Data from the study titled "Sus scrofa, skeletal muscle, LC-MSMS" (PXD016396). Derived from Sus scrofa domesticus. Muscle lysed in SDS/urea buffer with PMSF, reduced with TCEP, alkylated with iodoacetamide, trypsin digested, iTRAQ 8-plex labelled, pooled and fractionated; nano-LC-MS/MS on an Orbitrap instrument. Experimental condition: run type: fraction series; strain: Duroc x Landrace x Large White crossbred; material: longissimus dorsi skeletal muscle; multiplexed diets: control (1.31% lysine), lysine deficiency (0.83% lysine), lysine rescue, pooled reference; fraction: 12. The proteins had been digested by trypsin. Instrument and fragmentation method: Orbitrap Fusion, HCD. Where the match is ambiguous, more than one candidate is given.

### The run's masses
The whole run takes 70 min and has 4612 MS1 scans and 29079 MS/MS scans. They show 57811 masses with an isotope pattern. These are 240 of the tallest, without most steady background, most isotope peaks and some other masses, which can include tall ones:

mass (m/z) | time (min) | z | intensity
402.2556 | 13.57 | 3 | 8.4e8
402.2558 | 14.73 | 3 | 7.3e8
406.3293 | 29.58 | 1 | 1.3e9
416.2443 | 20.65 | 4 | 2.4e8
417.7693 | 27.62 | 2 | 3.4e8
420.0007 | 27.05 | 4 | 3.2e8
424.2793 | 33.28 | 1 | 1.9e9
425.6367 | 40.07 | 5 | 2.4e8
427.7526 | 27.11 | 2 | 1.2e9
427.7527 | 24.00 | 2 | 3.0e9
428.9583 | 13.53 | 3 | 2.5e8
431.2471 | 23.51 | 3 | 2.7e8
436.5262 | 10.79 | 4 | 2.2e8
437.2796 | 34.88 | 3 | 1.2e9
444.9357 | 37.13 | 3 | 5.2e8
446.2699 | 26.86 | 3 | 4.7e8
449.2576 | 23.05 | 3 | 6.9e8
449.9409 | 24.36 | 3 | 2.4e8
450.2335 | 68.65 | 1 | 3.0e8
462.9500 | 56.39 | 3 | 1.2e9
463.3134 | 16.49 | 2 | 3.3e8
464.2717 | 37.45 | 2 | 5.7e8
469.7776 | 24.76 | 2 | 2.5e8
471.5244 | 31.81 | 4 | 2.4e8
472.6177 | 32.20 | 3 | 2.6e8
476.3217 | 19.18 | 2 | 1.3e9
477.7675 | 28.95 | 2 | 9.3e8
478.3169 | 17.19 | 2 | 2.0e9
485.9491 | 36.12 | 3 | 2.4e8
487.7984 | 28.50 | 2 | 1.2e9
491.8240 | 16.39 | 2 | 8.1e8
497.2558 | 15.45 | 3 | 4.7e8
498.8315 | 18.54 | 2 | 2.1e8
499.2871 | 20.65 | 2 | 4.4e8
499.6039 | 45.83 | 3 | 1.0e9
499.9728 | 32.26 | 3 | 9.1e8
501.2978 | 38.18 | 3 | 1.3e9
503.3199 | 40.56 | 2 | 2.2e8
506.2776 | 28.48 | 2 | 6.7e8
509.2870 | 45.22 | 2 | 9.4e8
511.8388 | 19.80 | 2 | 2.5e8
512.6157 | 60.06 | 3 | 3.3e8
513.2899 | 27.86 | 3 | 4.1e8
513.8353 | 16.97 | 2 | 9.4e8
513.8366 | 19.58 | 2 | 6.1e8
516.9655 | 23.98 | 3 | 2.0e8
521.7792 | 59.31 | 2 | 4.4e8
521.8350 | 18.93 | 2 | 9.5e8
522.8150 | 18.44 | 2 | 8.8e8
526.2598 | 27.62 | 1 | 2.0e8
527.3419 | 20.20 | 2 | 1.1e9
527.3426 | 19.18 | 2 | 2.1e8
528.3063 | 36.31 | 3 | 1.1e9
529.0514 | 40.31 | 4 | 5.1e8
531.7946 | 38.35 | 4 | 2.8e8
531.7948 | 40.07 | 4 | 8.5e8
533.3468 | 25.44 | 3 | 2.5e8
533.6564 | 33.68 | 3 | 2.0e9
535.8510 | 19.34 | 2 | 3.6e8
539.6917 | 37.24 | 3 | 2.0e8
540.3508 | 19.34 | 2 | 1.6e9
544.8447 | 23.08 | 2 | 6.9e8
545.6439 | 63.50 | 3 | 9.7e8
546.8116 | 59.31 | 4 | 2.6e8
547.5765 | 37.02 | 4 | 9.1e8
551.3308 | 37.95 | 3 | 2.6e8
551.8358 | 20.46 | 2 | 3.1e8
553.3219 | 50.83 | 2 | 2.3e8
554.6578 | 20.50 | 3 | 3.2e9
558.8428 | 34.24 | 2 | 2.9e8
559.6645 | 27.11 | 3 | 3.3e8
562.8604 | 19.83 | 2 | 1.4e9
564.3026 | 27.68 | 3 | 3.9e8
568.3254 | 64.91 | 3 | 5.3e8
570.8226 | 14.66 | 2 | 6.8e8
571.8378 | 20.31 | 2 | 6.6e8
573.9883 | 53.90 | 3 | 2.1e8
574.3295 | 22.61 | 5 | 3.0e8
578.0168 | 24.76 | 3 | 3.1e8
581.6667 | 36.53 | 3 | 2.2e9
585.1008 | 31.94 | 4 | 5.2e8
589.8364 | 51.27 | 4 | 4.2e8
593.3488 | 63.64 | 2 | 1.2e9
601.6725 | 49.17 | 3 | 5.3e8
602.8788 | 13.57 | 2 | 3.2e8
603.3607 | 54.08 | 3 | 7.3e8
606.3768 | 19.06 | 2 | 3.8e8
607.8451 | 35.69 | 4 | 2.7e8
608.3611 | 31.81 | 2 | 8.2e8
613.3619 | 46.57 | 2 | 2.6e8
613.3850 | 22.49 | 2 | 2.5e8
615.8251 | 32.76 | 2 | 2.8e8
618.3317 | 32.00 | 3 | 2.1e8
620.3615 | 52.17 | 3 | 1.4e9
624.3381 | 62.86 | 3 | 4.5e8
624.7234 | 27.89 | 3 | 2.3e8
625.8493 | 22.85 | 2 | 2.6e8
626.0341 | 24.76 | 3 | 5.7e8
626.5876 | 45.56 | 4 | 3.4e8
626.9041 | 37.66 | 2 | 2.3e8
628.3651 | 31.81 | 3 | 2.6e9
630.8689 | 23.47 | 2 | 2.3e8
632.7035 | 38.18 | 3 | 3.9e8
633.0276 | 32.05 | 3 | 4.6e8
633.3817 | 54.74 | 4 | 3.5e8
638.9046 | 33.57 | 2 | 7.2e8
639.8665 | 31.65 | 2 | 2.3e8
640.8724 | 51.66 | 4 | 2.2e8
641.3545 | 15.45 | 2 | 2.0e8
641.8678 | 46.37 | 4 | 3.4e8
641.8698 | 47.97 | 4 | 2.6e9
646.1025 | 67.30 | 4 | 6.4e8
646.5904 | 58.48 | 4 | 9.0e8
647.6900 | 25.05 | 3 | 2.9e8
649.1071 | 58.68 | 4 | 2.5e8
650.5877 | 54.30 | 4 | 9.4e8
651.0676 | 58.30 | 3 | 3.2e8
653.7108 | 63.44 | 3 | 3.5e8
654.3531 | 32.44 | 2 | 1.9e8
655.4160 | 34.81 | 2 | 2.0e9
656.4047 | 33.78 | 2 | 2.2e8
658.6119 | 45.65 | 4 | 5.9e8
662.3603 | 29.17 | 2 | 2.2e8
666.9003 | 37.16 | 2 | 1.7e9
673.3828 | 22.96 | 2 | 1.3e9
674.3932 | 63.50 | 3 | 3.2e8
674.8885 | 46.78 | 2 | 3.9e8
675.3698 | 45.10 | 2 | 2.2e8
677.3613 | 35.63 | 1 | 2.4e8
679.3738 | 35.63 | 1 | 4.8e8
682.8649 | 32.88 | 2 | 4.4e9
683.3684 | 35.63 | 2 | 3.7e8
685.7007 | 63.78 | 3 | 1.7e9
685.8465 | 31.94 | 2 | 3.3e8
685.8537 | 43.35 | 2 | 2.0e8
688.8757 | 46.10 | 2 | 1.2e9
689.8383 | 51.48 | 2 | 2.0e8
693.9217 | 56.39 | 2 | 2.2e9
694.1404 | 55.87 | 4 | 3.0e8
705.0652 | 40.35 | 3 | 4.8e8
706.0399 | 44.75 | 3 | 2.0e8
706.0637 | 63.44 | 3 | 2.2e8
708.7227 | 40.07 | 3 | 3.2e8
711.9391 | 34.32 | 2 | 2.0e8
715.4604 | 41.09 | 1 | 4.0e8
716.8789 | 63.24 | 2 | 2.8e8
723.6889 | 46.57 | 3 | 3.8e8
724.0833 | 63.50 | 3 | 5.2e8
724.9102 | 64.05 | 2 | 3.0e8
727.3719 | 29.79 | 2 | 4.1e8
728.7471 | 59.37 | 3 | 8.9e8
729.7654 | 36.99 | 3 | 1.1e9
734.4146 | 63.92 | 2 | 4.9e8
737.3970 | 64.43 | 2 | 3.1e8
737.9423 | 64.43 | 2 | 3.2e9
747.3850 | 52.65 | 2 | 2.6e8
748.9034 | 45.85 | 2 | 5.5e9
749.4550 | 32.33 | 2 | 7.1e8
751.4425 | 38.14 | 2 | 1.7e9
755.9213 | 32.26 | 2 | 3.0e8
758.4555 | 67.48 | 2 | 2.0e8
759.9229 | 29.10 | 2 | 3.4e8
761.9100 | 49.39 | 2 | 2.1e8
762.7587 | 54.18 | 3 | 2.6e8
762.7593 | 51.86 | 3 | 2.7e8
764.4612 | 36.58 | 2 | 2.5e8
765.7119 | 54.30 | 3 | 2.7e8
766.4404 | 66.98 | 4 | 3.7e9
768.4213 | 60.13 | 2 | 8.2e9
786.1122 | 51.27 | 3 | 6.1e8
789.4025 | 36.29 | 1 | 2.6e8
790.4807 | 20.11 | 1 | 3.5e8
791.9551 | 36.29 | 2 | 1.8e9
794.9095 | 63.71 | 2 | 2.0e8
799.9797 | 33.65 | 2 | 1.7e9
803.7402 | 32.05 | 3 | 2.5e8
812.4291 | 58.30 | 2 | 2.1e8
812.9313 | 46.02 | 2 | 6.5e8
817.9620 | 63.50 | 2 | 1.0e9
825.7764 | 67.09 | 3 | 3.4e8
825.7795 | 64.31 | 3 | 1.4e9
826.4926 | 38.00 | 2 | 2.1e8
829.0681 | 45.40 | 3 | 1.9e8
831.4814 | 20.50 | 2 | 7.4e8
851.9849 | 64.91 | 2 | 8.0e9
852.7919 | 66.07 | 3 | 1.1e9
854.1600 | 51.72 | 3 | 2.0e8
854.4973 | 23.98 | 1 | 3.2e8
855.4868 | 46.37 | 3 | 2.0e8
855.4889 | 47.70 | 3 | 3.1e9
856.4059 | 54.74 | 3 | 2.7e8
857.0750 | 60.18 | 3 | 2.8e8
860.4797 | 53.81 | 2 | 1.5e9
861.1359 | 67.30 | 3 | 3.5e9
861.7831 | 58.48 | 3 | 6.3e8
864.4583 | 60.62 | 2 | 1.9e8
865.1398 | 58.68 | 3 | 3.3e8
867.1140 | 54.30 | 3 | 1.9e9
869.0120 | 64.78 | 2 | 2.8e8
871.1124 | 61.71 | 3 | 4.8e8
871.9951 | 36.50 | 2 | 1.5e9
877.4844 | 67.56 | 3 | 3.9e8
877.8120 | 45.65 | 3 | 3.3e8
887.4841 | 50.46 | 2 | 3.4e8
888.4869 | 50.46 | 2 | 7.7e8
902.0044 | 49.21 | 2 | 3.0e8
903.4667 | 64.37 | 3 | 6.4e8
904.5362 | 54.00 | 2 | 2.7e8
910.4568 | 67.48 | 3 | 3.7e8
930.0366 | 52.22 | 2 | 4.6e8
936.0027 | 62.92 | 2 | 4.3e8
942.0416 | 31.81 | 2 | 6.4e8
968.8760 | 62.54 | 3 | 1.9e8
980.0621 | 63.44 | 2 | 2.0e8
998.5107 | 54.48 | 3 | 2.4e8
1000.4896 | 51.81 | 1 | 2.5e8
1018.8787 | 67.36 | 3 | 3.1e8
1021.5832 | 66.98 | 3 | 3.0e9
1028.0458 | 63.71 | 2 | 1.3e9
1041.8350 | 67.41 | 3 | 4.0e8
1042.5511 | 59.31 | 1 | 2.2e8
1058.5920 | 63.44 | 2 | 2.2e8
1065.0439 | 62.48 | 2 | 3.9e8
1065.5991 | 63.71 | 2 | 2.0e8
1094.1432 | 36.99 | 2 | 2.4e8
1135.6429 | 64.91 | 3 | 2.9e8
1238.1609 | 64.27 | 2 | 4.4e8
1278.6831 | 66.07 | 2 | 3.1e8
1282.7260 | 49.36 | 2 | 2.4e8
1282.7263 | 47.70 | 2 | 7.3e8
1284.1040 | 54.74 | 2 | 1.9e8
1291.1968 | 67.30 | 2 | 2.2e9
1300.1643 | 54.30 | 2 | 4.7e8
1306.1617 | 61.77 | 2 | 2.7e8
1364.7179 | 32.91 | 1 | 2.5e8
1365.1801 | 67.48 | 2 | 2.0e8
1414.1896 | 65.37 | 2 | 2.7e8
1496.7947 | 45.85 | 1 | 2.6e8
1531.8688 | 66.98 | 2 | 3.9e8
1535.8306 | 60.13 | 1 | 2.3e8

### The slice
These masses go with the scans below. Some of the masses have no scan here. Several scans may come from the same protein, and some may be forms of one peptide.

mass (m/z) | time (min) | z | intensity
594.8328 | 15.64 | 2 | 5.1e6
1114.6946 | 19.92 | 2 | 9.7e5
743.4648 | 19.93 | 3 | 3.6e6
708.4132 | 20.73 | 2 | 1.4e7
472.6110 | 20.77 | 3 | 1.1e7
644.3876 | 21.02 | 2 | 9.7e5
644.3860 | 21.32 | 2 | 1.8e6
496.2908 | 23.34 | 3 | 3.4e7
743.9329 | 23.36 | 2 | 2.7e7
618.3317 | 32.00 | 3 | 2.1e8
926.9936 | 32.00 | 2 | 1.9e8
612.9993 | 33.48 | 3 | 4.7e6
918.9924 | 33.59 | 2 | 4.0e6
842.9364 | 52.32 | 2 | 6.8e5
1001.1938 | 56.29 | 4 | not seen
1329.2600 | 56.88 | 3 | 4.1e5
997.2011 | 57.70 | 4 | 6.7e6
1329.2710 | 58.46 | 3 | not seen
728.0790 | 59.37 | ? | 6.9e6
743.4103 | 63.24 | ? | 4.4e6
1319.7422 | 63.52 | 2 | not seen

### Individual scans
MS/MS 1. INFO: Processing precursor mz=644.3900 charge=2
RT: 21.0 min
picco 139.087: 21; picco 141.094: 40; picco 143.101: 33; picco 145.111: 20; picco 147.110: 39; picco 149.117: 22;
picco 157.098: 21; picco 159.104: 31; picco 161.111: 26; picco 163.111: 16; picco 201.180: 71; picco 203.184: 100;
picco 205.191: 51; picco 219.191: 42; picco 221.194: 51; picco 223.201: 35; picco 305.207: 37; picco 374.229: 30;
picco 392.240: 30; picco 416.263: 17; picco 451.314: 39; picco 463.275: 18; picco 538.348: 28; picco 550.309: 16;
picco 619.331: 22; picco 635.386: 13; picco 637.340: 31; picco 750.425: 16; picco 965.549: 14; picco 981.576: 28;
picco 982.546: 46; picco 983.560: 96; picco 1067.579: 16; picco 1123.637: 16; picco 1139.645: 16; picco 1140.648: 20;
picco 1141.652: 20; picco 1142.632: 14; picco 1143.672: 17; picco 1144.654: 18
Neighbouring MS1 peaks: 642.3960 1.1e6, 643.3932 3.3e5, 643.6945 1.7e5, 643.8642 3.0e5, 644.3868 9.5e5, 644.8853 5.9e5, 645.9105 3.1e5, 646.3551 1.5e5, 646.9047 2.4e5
Proposed sequence: (+304.21)-SASSISK(+304.21)
Confidence in the match: 0.95
Source protein: Triadin (TRDN, A0A4X1TLS9)
Assignments:
m/z 451.314: y1
m/z 538.348: y2
m/z 392.240: b1
m/z 463.275: b2
m/z 550.309: b3
m/z 637.340: b4
m/z 750.425: b5
m/z 619.331: b4-H2O
m/z 635.386: precursor-H2O^2
m/z 305.207: tag ion

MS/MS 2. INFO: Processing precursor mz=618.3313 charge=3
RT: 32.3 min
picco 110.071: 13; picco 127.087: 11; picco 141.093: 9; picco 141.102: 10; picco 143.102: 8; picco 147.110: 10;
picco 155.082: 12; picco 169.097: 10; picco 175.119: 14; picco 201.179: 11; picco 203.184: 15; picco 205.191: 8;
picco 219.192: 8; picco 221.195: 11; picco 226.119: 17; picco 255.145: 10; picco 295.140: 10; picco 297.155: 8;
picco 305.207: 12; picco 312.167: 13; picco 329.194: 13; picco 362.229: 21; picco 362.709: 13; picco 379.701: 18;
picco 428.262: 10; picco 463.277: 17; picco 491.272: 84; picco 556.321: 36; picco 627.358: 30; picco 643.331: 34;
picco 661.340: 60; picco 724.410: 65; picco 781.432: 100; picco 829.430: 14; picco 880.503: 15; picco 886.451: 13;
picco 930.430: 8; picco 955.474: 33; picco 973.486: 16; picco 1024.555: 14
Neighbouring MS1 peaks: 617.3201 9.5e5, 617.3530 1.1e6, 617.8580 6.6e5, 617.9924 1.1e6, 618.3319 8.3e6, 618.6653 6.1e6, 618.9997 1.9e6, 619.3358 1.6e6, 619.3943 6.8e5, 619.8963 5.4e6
Proposed sequence: (+304.21)-GEP(+15.99)GPAGSVGPAGAVGPR
Confidence in the match: 0.75
Source protein: Alpha2 chain of type I collagen (COL1A2, A0A1S7J1Y9), if the peptide is right
Assignments:
m/z 175.119: y1
m/z 329.194: y3
m/z 428.262: y4
m/z 556.321: y6
m/z 627.358: y7
m/z 724.410: y8
m/z 362.709: y8^2
m/z 781.432: y9
m/z 880.503: y10
m/z 1024.555: y12
m/z 491.272: b2
m/z 661.340: b4
m/z 829.430: b6
m/z 886.451: b7
m/z 973.486: b8
m/z 255.145: y2-NH3
m/z 312.167: y3-NH3
m/z 643.331: b4-H2O
m/z 955.474: b8-H2O
m/z 127.087: int(GP-CO)
m/z 141.102: int(PA-CO)
m/z 155.082: int(GP)
m/z 169.097: int(PA)
m/z 226.119: int(GPA)
m/z 297.155: int(PAGA)

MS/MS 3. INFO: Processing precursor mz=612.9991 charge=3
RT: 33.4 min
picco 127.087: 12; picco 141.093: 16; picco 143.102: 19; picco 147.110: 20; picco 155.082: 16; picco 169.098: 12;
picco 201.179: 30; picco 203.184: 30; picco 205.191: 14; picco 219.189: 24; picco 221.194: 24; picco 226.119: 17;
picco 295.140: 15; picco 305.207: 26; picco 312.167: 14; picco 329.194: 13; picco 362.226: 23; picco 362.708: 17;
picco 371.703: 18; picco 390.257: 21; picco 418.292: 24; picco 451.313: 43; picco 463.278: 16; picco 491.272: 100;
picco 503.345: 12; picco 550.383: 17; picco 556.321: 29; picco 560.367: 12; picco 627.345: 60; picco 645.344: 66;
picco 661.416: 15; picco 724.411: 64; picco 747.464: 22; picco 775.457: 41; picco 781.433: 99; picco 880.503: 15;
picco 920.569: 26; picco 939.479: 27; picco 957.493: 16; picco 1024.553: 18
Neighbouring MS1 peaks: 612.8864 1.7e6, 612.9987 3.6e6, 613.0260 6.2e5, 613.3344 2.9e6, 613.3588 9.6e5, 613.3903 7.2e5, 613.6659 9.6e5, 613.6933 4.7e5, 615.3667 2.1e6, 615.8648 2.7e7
Proposed sequence: (+304.21)-GEPGPAGSVGPAGAVGPR
Confidence in the match: 0.90
Source protein: Alpha2 chain of type I collagen (COL1A2, A0A1S7J1Y9)
Assignments:
m/z 329.194: y3
m/z 556.321: y6
m/z 724.411: y8
m/z 362.708: y8^2
m/z 781.433: y9
m/z 880.503: y10
m/z 1024.553: y12
m/z 491.272: b2
m/z 645.344: b4
m/z 957.493: b8
m/z 312.167: y3-NH3
m/z 627.345: b4-H2O
m/z 939.479: b8-H2O
m/z 463.278: a2
m/z 127.087: int(PG-CO)
m/z 155.082: int(PG)
m/z 169.098: int(PA)
m/z 226.119: int(GPA)

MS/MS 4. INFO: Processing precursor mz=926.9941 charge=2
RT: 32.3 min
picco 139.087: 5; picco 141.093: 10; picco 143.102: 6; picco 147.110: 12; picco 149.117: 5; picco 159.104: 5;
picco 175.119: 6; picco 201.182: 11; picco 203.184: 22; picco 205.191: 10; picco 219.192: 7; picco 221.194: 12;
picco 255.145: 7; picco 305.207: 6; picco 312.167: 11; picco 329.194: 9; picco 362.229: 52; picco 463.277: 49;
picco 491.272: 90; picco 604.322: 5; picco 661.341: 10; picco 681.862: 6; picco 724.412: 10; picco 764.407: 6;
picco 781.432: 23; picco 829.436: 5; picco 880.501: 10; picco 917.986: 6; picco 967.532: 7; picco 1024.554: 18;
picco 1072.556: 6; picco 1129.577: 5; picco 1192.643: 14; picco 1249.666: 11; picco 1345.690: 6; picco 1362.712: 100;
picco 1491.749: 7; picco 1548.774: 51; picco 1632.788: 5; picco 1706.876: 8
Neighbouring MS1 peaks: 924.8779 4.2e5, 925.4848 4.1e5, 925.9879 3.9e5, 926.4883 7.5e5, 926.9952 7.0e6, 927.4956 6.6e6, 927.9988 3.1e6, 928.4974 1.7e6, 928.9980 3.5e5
Against scan 3, the neutral mass is about 16.00 Da heavier. Shared peaks include scan 3's b2, y3, y8, y9, y10 and y12. Moved by the same mass: that scan's b4 to 661.341.
Proposed sequence: (+304.21)-GEP(+15.99)GPAGSVGPAGAVGPR
Confidence in the match: 0.90
Source protein: Alpha2 chain of type I collagen (COL1A2, A0A1S7J1Y9)
Assignments:
m/z 175.119: y1
m/z 329.194: y3
m/z 724.412: y8
m/z 781.432: y9
m/z 880.501: y10
m/z 967.532: y11
m/z 1024.554: y12
m/z 1192.643: y14
m/z 1249.666: y15
m/z 1362.712: y16
m/z 681.862: y16^2
m/z 1491.749: y17
m/z 362.229: b1
m/z 491.272: b2
m/z 604.322: b3
m/z 661.341: b4
m/z 829.436: b6
m/z 1072.556: b9
m/z 1129.577: b10
m/z 255.145: y2-NH3
m/z 312.167: y3-NH3
m/z 764.407: y9-NH3
m/z 1345.690: y16-NH3
m/z 463.277: a2
m/z 917.986: precursor-H2O^2

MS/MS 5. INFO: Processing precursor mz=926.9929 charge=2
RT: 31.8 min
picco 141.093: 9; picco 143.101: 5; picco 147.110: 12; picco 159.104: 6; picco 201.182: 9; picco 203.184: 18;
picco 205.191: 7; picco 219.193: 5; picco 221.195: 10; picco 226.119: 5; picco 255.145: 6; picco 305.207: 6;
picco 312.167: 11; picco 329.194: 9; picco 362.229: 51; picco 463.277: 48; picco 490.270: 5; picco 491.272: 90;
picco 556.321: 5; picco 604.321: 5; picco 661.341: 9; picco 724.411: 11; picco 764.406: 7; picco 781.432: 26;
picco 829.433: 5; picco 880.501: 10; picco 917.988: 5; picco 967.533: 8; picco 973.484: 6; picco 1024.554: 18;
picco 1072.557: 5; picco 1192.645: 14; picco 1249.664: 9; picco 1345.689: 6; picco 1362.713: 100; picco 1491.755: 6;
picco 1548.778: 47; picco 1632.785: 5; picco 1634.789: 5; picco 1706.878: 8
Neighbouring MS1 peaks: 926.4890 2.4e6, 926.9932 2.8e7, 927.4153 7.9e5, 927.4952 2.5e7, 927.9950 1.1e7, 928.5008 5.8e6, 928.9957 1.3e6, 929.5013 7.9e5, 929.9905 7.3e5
Same precursor as scan 4. Shared peaks include that scan's y9, y10, y11, y12, y14, y15, y16 and y17.
Proposed sequence: (+304.21)-GEP(+15.99)GPAGSVGPAGAVGPR
Confidence in the match: 0.90
Source protein: Alpha2 chain of type I collagen (COL1A2, A0A1S7J1Y9)
Assignments:
m/z 329.194: y3
m/z 556.321: y6
m/z 724.411: y8
m/z 781.432: y9
m/z 880.501: y10
m/z 967.533: y11
m/z 1024.554: y12
m/z 1192.645: y14
m/z 1249.664: y15
m/z 1362.713: y16
m/z 1491.755: y17
m/z 491.272: b2
m/z 604.321: b3
m/z 661.341: b4
m/z 829.433: b6
m/z 973.484: b8
m/z 1072.557: b9
m/z 255.145: y2-NH3
m/z 312.167: y3-NH3
m/z 764.406: y9-NH3
m/z 1345.689: y16-NH3
m/z 463.277: a2
m/z 917.988: precursor-H2O^2
m/z 226.119: int(GPA)

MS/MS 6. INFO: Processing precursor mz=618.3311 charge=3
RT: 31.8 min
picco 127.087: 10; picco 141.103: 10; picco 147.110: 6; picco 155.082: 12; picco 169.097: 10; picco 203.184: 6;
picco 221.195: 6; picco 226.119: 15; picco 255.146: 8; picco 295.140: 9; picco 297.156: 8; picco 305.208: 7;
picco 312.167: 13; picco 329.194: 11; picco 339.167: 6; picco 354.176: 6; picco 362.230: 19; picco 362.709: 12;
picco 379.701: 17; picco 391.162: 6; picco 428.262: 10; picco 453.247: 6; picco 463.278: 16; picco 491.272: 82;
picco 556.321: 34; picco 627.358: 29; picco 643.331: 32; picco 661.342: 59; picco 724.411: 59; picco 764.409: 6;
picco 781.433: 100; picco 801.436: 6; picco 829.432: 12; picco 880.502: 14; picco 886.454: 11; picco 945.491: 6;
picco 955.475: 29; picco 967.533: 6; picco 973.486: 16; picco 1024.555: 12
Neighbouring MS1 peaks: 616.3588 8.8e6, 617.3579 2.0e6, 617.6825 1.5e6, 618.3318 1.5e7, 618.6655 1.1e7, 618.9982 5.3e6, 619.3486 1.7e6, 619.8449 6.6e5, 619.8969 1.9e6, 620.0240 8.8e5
Same neutral mass as scan 5, at another charge and at about the same time. The peaks in common include that scan's b8, y3, y6, y8, y9, y10, y11 and y12.
Proposed sequence: (+304.21)-GEP(+15.99)GPAGSVGPAGAVGPR
Confidence in the match: 0.75
Source protein: Alpha2 chain of type I collagen (COL1A2, A0A1S7J1Y9), if the peptide is right
Assignments:
m/z 329.194: y3
m/z 428.262: y4
m/z 556.321: y6
m/z 627.358: y7
m/z 724.411: y8
m/z 362.709: y8^2
m/z 781.433: y9
m/z 880.502: y10
m/z 967.533: y11
m/z 1024.555: y12
m/z 491.272: b2
m/z 661.342: b4
m/z 829.432: b6
m/z 886.454: b7
m/z 973.486: b8
m/z 255.146: y2-NH3
m/z 312.167: y3-NH3
m/z 764.409: y9-NH3
m/z 643.331: b4-H2O
m/z 955.475: b8-H2O
m/z 463.278: a2
m/z 801.436: a6
m/z 945.491: a8
m/z 127.087: int(GP-CO)
m/z 141.103: int(PA-CO)
m/z 155.082: int(GP)
m/z 169.097: int(PA)
m/z 226.119: int(GPA)
m/z 297.156: int(PAGA)
m/z 339.167: int(P(+15.99)GPA)
m/z 453.247: int(PAGAVG)

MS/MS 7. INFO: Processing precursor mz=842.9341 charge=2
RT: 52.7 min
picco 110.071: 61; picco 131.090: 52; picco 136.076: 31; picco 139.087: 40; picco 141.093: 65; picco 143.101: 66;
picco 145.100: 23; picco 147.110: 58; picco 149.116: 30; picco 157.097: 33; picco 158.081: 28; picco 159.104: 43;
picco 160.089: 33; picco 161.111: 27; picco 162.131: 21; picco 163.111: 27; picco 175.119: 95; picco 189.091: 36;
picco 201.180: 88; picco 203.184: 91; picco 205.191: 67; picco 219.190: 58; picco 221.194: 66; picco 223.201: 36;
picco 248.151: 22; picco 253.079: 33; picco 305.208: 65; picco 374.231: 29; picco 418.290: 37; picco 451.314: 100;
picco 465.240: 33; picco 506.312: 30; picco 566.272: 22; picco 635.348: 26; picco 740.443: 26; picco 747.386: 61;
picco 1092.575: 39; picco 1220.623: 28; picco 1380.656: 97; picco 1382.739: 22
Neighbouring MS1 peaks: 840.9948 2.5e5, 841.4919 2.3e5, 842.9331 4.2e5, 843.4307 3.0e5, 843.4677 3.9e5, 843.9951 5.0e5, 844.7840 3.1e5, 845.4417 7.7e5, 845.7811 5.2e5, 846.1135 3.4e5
Proposed sequence: (+304.21)-C(+57.02)QSLQEELAFR
Confidence in the match: 0.90
Source protein: Lamin-B2 (A0A8D1BXB3)
Assignments:
m/z 175.119: y1
m/z 506.312: y4
m/z 635.348: y5
m/z 1092.575: y9
m/z 1220.623: y10
m/z 465.240: b1

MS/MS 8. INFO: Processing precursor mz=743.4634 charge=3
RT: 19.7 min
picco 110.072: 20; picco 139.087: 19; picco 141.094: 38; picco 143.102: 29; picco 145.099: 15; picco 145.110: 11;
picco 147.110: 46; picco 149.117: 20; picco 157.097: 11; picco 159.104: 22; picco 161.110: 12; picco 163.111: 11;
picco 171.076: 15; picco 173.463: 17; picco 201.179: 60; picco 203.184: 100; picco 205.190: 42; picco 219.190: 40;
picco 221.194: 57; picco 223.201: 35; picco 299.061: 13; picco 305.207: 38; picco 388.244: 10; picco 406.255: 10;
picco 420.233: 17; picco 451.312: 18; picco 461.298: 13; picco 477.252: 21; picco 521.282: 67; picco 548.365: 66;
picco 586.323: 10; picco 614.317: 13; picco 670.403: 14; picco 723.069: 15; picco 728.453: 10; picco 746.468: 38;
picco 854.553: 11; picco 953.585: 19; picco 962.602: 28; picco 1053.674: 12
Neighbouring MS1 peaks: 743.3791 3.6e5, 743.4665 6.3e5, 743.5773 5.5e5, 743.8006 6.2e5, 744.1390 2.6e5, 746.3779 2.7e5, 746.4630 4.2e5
Proposed sequence: (+304.21)-TDK(+304.21)PK(+304.21)PTPK(+304.21)
Confidence in the match: 0.90
Source protein: Triadin (TRDN, A0A4X1TLS9)
Assignments:
m/z 451.312: y1
m/z 548.365: y2
m/z 746.468: y4
m/z 854.553: y7^2
m/z 406.255: b1
m/z 521.282: b2
m/z 953.585: b3
m/z 728.453: y4-H2O
m/z 305.207: tag ion

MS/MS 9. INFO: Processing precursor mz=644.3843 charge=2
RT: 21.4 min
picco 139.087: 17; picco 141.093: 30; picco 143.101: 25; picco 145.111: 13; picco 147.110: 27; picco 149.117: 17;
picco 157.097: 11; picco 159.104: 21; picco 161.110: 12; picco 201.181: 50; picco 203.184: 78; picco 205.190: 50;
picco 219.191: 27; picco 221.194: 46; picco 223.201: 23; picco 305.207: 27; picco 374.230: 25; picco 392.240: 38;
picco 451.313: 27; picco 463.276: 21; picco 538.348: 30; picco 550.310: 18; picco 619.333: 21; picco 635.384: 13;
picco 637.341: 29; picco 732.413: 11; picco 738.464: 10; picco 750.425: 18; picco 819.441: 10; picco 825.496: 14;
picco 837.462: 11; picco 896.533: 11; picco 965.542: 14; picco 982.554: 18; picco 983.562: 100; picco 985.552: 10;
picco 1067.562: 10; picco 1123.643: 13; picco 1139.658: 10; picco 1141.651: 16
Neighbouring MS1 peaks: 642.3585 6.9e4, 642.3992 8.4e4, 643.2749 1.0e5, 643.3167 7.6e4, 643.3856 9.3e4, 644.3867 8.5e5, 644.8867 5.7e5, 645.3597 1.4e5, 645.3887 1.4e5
Same precursor as scan 1 and at about the same time. The peaks in common include scan 1's b1, b2, b3, b4, b5, y1 and y2.
Proposed sequence: (+304.21)-SASSISK(+304.21)
Confidence in the match: 0.95
Source protein: Triadin (TRDN, A0A4X1TLS9)
Assignments:
m/z 451.313: y1
m/z 538.348: y2
m/z 738.464: y4
m/z 825.496: y5
m/z 896.533: y6
m/z 392.240: b1
m/z 463.276: b2
m/z 550.310: b3
m/z 637.341: b4
m/z 750.425: b5
m/z 837.462: b6
m/z 619.333: b4-H2O
m/z 732.413: b5-H2O
m/z 819.441: b6-H2O
m/z 635.384: precursor-H2O^2

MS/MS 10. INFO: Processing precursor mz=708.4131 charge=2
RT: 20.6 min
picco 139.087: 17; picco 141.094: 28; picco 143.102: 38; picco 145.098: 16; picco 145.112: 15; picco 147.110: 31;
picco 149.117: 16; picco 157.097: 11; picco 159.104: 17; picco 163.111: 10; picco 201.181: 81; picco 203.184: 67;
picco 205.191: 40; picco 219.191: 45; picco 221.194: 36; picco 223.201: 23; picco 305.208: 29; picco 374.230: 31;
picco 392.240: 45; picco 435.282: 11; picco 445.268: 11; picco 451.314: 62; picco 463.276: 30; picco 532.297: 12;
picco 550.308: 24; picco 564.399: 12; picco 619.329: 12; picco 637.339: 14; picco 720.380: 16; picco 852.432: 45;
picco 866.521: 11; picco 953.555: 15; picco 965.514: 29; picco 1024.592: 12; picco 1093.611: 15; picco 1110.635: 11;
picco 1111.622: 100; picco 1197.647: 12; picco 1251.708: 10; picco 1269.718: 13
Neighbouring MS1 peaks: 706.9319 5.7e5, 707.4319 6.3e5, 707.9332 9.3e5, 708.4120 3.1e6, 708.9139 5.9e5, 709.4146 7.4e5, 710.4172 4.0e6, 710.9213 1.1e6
Proposed sequence: (+304.21)-SASSTNLK(+304.21)
Confidence in the match: 0.99
Source protein: Citrate synthase, mitochondrial (CS, P00889)
Assignments:
m/z 451.314: y1
m/z 564.399: y2
m/z 866.521: y5
m/z 953.555: y6
m/z 1024.592: y7
m/z 392.240: b1
m/z 463.276: b2
m/z 550.308: b3
m/z 637.339: b4
m/z 852.432: b6
m/z 965.514: b7
m/z 445.268: b2-H2O
m/z 532.297: b3-H2O
m/z 619.329: b4-H2O
m/z 720.380: b5-H2O
m/z 435.282: a2

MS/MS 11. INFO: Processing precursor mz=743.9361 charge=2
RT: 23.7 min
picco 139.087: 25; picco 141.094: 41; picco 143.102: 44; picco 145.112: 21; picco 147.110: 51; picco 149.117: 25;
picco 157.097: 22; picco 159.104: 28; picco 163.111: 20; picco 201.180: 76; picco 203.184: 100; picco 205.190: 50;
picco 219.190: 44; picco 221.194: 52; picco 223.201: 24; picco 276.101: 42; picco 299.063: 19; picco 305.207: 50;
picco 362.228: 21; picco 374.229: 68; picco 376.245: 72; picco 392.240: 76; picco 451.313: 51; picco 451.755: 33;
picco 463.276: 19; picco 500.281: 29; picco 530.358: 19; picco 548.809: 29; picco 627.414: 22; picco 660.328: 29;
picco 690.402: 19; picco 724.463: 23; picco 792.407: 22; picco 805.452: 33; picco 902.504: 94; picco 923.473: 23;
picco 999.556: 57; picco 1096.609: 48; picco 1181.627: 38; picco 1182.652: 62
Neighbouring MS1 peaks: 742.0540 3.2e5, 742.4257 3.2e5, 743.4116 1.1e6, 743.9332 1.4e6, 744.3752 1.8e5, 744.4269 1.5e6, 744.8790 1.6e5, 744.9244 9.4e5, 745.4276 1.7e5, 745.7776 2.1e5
Against scan 10, this peptide measures about 71.05 Da heavier. Recurring here: that scan's y1. Shifted by that mass: scan 10's b1 to 463.276 (b2 here), b6 to 923.473 (b7 here).
Proposed sequence: (+304.21)-ASASSTNLK(+304.21)
Confidence in the match: 0.65
Source protein: Citrate synthase, mitochondrial (CS, P00889), if the peptide is right
Assignments:
m/z 451.313: y1
m/z 376.245: b1
m/z 463.276: b2
m/z 923.473: b7

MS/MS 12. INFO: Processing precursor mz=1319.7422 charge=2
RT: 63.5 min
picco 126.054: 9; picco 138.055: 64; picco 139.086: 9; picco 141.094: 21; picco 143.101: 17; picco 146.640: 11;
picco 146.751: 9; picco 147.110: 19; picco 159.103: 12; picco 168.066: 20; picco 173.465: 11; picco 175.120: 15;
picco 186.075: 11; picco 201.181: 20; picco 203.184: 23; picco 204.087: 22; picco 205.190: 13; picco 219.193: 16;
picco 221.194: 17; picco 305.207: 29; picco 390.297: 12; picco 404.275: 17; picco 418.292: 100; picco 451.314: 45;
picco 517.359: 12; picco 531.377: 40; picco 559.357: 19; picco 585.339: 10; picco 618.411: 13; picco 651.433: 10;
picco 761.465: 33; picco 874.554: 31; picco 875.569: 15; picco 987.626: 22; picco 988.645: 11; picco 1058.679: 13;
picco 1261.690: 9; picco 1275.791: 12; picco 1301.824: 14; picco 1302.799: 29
Proposed sequence: (+304.21)-LISLTDENALAGNEELTVK(+304.21)
Confidence in the match: 0.90
Source protein: Endoplasmin (HSP90B1, Q29092)
Assignments:
m/z 451.314: y1
m/z 651.433: y3
m/z 418.292: b1
m/z 531.377: b2
m/z 618.411: b3
m/z 1261.690: b9
m/z 390.297: a1

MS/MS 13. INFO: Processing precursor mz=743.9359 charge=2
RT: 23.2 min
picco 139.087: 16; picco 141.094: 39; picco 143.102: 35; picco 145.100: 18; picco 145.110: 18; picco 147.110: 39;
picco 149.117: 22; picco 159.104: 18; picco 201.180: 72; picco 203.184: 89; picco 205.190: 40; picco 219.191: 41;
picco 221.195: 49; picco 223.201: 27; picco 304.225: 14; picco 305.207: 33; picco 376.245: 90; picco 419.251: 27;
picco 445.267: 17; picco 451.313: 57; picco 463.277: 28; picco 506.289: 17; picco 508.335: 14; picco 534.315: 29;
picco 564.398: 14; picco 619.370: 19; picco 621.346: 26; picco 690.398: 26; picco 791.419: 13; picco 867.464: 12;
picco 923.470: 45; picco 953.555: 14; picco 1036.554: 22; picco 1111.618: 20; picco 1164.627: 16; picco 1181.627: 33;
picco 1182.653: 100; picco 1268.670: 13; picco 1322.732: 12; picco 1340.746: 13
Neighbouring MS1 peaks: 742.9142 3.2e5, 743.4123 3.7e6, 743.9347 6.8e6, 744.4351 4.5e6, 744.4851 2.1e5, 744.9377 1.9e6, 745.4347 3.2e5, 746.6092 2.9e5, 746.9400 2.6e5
Against scan 10, the neutral mass is about 71.05 Da heavier. Recurring here: scan 10's y1, y2 and y6. Moved by the same mass: that scan's b1 to 463.277 (b2 here), b2 to 534.315 (b3 here), b3 to 621.346 (b4 here), b6 to 923.470 (b7 here), b7 to 1036.554 (b8 here).
Proposed sequence: (+304.21)-ASASSTNLK(+304.21)
Confidence in the match: 0.99
Source protein: Citrate synthase, mitochondrial (CS, P00889)
Assignments:
m/z 451.313: y1
m/z 564.398: y2
m/z 953.555: y6
m/z 1111.618: y8
m/z 376.245: b1
m/z 463.277: b2
m/z 534.315: b3
m/z 621.346: b4
m/z 923.470: b7
m/z 1036.554: b8
m/z 445.267: b2-H2O
m/z 791.419: b6-H2O

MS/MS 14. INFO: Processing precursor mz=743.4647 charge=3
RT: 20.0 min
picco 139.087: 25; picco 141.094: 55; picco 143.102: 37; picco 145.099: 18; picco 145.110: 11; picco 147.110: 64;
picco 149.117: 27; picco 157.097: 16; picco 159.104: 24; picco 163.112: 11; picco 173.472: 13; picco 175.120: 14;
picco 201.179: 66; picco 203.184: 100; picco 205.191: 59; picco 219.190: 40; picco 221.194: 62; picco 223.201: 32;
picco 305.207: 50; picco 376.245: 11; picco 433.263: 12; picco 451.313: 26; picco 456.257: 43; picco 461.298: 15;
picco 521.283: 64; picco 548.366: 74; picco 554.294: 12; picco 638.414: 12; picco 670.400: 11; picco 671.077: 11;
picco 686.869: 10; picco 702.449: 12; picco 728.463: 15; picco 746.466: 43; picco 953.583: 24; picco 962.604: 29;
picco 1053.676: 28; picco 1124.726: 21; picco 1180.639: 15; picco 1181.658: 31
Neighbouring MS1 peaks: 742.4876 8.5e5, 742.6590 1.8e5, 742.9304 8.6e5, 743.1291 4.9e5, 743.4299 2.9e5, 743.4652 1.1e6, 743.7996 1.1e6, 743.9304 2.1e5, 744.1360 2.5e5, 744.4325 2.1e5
The same precursor as scan 8 and at about the same time. Recurring here: that scan's b2, b3, y1, y2 and y4.
Proposed sequence: (+304.21)-TDK(+304.21)PK(+304.21)PTPK(+304.21)
Confidence in the match: 0.99
Source protein: Triadin (TRDN, A0A4X1TLS9)
Assignments:
m/z 451.313: y1
m/z 548.366: y2
m/z 746.466: y4
m/z 638.414: y6^2
m/z 521.283: b2
m/z 953.583: b3
m/z 728.463: y4-H2O

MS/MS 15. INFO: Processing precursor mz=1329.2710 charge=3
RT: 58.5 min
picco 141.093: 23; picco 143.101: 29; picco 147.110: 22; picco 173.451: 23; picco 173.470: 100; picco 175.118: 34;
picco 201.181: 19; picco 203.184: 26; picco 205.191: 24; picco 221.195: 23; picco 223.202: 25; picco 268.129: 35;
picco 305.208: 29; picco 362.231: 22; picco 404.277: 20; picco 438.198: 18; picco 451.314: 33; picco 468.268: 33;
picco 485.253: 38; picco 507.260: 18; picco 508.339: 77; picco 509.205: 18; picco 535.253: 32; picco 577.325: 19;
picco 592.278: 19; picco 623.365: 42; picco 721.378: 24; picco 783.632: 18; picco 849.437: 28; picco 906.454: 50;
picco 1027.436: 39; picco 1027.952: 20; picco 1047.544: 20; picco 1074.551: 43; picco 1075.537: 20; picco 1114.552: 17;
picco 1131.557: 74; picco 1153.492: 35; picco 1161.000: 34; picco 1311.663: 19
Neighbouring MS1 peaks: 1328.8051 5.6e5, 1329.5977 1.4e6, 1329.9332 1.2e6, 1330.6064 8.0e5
Proposed sequence: no confident match

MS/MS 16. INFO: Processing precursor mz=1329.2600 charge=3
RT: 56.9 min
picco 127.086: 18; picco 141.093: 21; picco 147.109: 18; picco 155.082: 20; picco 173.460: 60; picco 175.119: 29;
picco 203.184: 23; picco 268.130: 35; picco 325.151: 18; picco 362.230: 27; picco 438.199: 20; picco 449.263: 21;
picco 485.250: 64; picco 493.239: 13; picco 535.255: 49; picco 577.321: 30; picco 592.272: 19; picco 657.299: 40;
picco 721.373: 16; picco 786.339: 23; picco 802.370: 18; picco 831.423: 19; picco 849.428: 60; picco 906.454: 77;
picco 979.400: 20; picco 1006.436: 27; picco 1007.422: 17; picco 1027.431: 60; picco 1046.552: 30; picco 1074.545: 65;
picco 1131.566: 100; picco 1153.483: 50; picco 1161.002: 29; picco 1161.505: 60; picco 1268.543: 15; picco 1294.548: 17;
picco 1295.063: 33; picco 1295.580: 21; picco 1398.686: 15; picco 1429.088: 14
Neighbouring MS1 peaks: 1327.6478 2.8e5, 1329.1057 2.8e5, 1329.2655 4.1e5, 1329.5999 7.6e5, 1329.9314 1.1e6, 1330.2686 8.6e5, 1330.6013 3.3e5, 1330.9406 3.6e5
Proposed sequence: (+304.21)-GSQGSQGPAGPP(+15.99)GP(+15.99)PGP(+15.99)PGPP(+15.99)GPSGGGYDFGYEGDFYR
Confidence in the match: 0.10
Close rivals: (+304.21)-GSQGSQGPAGP(+15.99)PGP(+15.99)PGPP(+15.99)GPP(+15.99)GPSGGGYDFGYEGDFYR (confidence 0.10); (+304.21)-GSQGSQGPAGP(+15.99)PGPP(+15.99)GP(+15.99)PGPP(+15.99)GPSGGGYDFGYEGDFYR (confidence 0.10); (+304.21)-GSQGSQGPAGP(+15.99)PGP(+15.99)P(+15.99)GPPGPP(+15.99)GPSGGGYDFGYEGDFYR (confidence 0.05)
Source protein: Alpha2 chain of type I collagen (COL1A2, A0A1S7J1Y9), if the peptide is right
Assignments for the leading candidate:
m/z 175.119: y1
m/z 485.250: y3
m/z 657.299: y5
m/z 786.339: y6
m/z 1006.436: y8
m/z 1153.483: y9
m/z 1027.431: y19^2
m/z 1161.002: y22^2
m/z 1294.548: y25^2
m/z 362.230: b1
m/z 449.263: b2
m/z 577.321: b3
m/z 721.373: b5
m/z 849.428: b6
m/z 906.454: b7
m/z 1074.545: b9
m/z 1131.566: b10
m/z 1398.686: b13
m/z 831.423: b6-H2O
m/z 1046.552: a9
m/z 127.086: int(GP-CO)
m/z 155.082: int(GP)
m/z 268.130: int(GPP(+15.99))
m/z 325.151: int(GPP(+15.99)G)
m/z 438.199: int(P(+15.99)GP(+15.99)PG)
m/z 493.239: int(PAGPP(+15.99)G)
m/z 1161.505: y22^2 13C

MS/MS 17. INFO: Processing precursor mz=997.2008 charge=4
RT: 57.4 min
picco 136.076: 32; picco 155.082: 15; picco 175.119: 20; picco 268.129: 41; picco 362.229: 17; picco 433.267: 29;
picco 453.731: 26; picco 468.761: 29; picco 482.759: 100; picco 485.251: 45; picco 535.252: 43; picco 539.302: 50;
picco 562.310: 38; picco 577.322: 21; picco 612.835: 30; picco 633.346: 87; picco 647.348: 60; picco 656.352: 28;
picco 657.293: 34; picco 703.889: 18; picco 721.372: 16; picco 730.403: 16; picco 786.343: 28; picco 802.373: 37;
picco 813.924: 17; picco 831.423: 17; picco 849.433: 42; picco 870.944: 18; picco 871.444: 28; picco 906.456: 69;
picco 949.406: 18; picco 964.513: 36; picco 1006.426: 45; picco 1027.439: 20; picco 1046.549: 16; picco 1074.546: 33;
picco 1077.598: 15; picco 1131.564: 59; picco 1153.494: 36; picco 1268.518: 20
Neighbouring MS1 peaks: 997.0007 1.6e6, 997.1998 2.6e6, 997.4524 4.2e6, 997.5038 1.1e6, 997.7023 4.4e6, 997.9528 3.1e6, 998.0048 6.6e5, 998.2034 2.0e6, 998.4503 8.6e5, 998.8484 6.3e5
Proposed sequence: none found

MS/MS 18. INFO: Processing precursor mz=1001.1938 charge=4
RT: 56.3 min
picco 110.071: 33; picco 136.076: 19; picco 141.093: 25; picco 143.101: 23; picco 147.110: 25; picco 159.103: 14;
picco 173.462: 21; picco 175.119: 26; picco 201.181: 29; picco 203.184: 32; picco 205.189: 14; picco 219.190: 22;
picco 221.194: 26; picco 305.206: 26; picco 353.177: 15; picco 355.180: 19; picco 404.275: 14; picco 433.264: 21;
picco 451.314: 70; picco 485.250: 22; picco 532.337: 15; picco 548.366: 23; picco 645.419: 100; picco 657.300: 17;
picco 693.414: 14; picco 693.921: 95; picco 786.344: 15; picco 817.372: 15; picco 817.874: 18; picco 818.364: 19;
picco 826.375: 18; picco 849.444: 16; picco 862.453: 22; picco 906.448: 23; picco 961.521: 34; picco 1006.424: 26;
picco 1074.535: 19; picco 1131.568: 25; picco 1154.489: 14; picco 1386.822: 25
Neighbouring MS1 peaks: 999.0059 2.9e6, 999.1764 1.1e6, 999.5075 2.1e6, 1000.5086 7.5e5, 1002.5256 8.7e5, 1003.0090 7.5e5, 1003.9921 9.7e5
Proposed sequence: not identified

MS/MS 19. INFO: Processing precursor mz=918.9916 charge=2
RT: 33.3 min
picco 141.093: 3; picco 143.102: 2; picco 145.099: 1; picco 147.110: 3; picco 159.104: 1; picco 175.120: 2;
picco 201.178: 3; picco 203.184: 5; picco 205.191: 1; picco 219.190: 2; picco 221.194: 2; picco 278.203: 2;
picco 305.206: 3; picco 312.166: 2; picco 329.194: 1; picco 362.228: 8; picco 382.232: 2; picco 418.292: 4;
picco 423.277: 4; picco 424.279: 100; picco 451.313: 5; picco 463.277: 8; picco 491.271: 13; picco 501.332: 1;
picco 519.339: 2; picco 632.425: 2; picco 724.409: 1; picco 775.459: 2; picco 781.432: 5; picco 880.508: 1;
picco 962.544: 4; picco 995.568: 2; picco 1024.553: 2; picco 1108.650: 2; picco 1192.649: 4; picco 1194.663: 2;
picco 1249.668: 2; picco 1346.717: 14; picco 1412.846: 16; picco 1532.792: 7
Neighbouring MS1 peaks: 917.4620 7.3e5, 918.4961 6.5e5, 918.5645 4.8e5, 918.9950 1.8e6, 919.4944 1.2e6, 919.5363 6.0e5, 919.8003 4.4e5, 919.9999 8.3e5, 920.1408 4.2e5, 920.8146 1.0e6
Same neutral mass as scan 3, in a different charge state and at about the same time. Shared peaks include that scan's b2, y3, y8, y9, y10 and y12.
Proposed sequence: (+304.21)-GEPGPAGSVGPAGAVGPR
Confidence in the match: 0.99
Source protein: Alpha2 chain of type I collagen (COL1A2, A0A1S7J1Y9)
Assignments:
m/z 175.120: y1
m/z 329.194: y3
m/z 724.409: y8
m/z 781.432: y9
m/z 880.508: y10
m/z 1024.553: y12
m/z 1192.649: y14
m/z 1249.668: y15
m/z 1346.717: y16
m/z 362.228: b1
m/z 491.271: b2
m/z 312.166: y3-NH3
m/z 463.277: a2

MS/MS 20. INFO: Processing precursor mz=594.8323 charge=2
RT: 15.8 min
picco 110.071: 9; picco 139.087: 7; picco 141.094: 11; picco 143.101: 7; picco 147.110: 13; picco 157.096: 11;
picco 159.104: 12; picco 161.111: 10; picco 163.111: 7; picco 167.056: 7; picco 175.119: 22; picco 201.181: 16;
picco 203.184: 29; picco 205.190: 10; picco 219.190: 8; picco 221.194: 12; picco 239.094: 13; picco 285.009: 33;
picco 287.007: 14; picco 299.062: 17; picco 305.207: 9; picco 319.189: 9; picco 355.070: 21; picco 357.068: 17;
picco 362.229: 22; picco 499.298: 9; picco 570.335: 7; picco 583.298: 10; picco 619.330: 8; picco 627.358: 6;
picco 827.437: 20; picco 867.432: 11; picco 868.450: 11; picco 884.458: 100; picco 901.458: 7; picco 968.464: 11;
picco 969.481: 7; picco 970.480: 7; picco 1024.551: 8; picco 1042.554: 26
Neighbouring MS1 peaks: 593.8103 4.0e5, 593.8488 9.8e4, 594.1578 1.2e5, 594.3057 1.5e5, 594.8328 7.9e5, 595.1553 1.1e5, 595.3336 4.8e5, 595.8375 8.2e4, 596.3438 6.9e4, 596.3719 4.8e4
Proposed sequence: (+304.21)-GP(+15.99)SGPQGIR
Confidence in the match: 0.70
Source protein: Alpha2 chain of type I collagen (COL1A2, A0A1S7J1Y9), if the peptide is right
Assignments:
m/z 175.119: y1
m/z 570.335: y5
m/z 627.358: y6
m/z 827.437: y8
m/z 362.229: b1
m/z 619.330: b4
m/z 901.458: b7

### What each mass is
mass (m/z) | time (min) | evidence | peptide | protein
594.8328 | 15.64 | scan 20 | (+304.21)-GP(+15.99)SGPQGIR (uncertain) | COL1A2, if the peptide is right
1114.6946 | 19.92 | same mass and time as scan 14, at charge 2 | (+304.21)-TDK(+304.21)PK(+304.21)PTPK(+304.21) | TRDN
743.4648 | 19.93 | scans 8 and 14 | (+304.21)-TDK(+304.21)PK(+304.21)PTPK(+304.21) | TRDN
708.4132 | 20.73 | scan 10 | (+304.21)-SASSTNLK(+304.21) | CS
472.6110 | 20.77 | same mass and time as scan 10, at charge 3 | (+304.21)-SASSTNLK(+304.21) | CS
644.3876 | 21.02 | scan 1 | (+304.21)-SASSISK(+304.21) | TRDN
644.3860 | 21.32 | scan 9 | (+304.21)-SASSISK(+304.21) | TRDN
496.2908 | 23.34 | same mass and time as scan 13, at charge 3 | (+304.21)-ASASSTNLK(+304.21) | CS
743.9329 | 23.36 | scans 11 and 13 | (+304.21)-ASASSTNLK(+304.21) | CS
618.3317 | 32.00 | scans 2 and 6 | (+304.21)-GEP(+15.99)GPAGSVGPAGAVGPR (uncertain) | COL1A2, if the peptide is right
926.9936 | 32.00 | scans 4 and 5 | (+304.21)-GEP(+15.99)GPAGSVGPAGAVGPR | COL1A2
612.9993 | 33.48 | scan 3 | (+304.21)-GEPGPAGSVGPAGAVGPR | COL1A2
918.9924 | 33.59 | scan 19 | (+304.21)-GEPGPAGSVGPAGAVGPR | COL1A2
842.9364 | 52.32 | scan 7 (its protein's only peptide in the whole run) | (+304.21)-C(+57.02)QSLQEELAFR | Lamin-B2 (A0A8D1BXB3) (rests on one peptide)
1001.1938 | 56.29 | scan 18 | no label | -
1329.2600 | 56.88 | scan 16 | (+304.21)-GSQGSQGPAGPP(+15.99)GP(+15.99)PGP(+15.99)PGPP(+15.99)GPSGGGYDFGYEGDFYR (only a guess) | COL1A2, if the peptide is right
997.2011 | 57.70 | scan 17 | no label | -
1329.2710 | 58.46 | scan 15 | no label | -
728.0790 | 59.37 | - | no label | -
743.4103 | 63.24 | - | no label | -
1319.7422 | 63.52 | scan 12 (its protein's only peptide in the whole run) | (+304.21)-LISLTDENALAGNEELTVK(+304.21) | HSP90B1 (rests on one peptide)

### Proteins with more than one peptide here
- Scans 1, 8, 9 and 14: 2 peptides of Triadin (TRDN, A0A4X1TLS9). These scans cover residues 77-83 and 593-601 of its 729 residues.
- Scans 10 and 13: 2 peptides of Citrate synthase, mitochondrial (CS, P00889). These scans cover residues 26-34 of its 464 residues. Scan 11 may belong here too.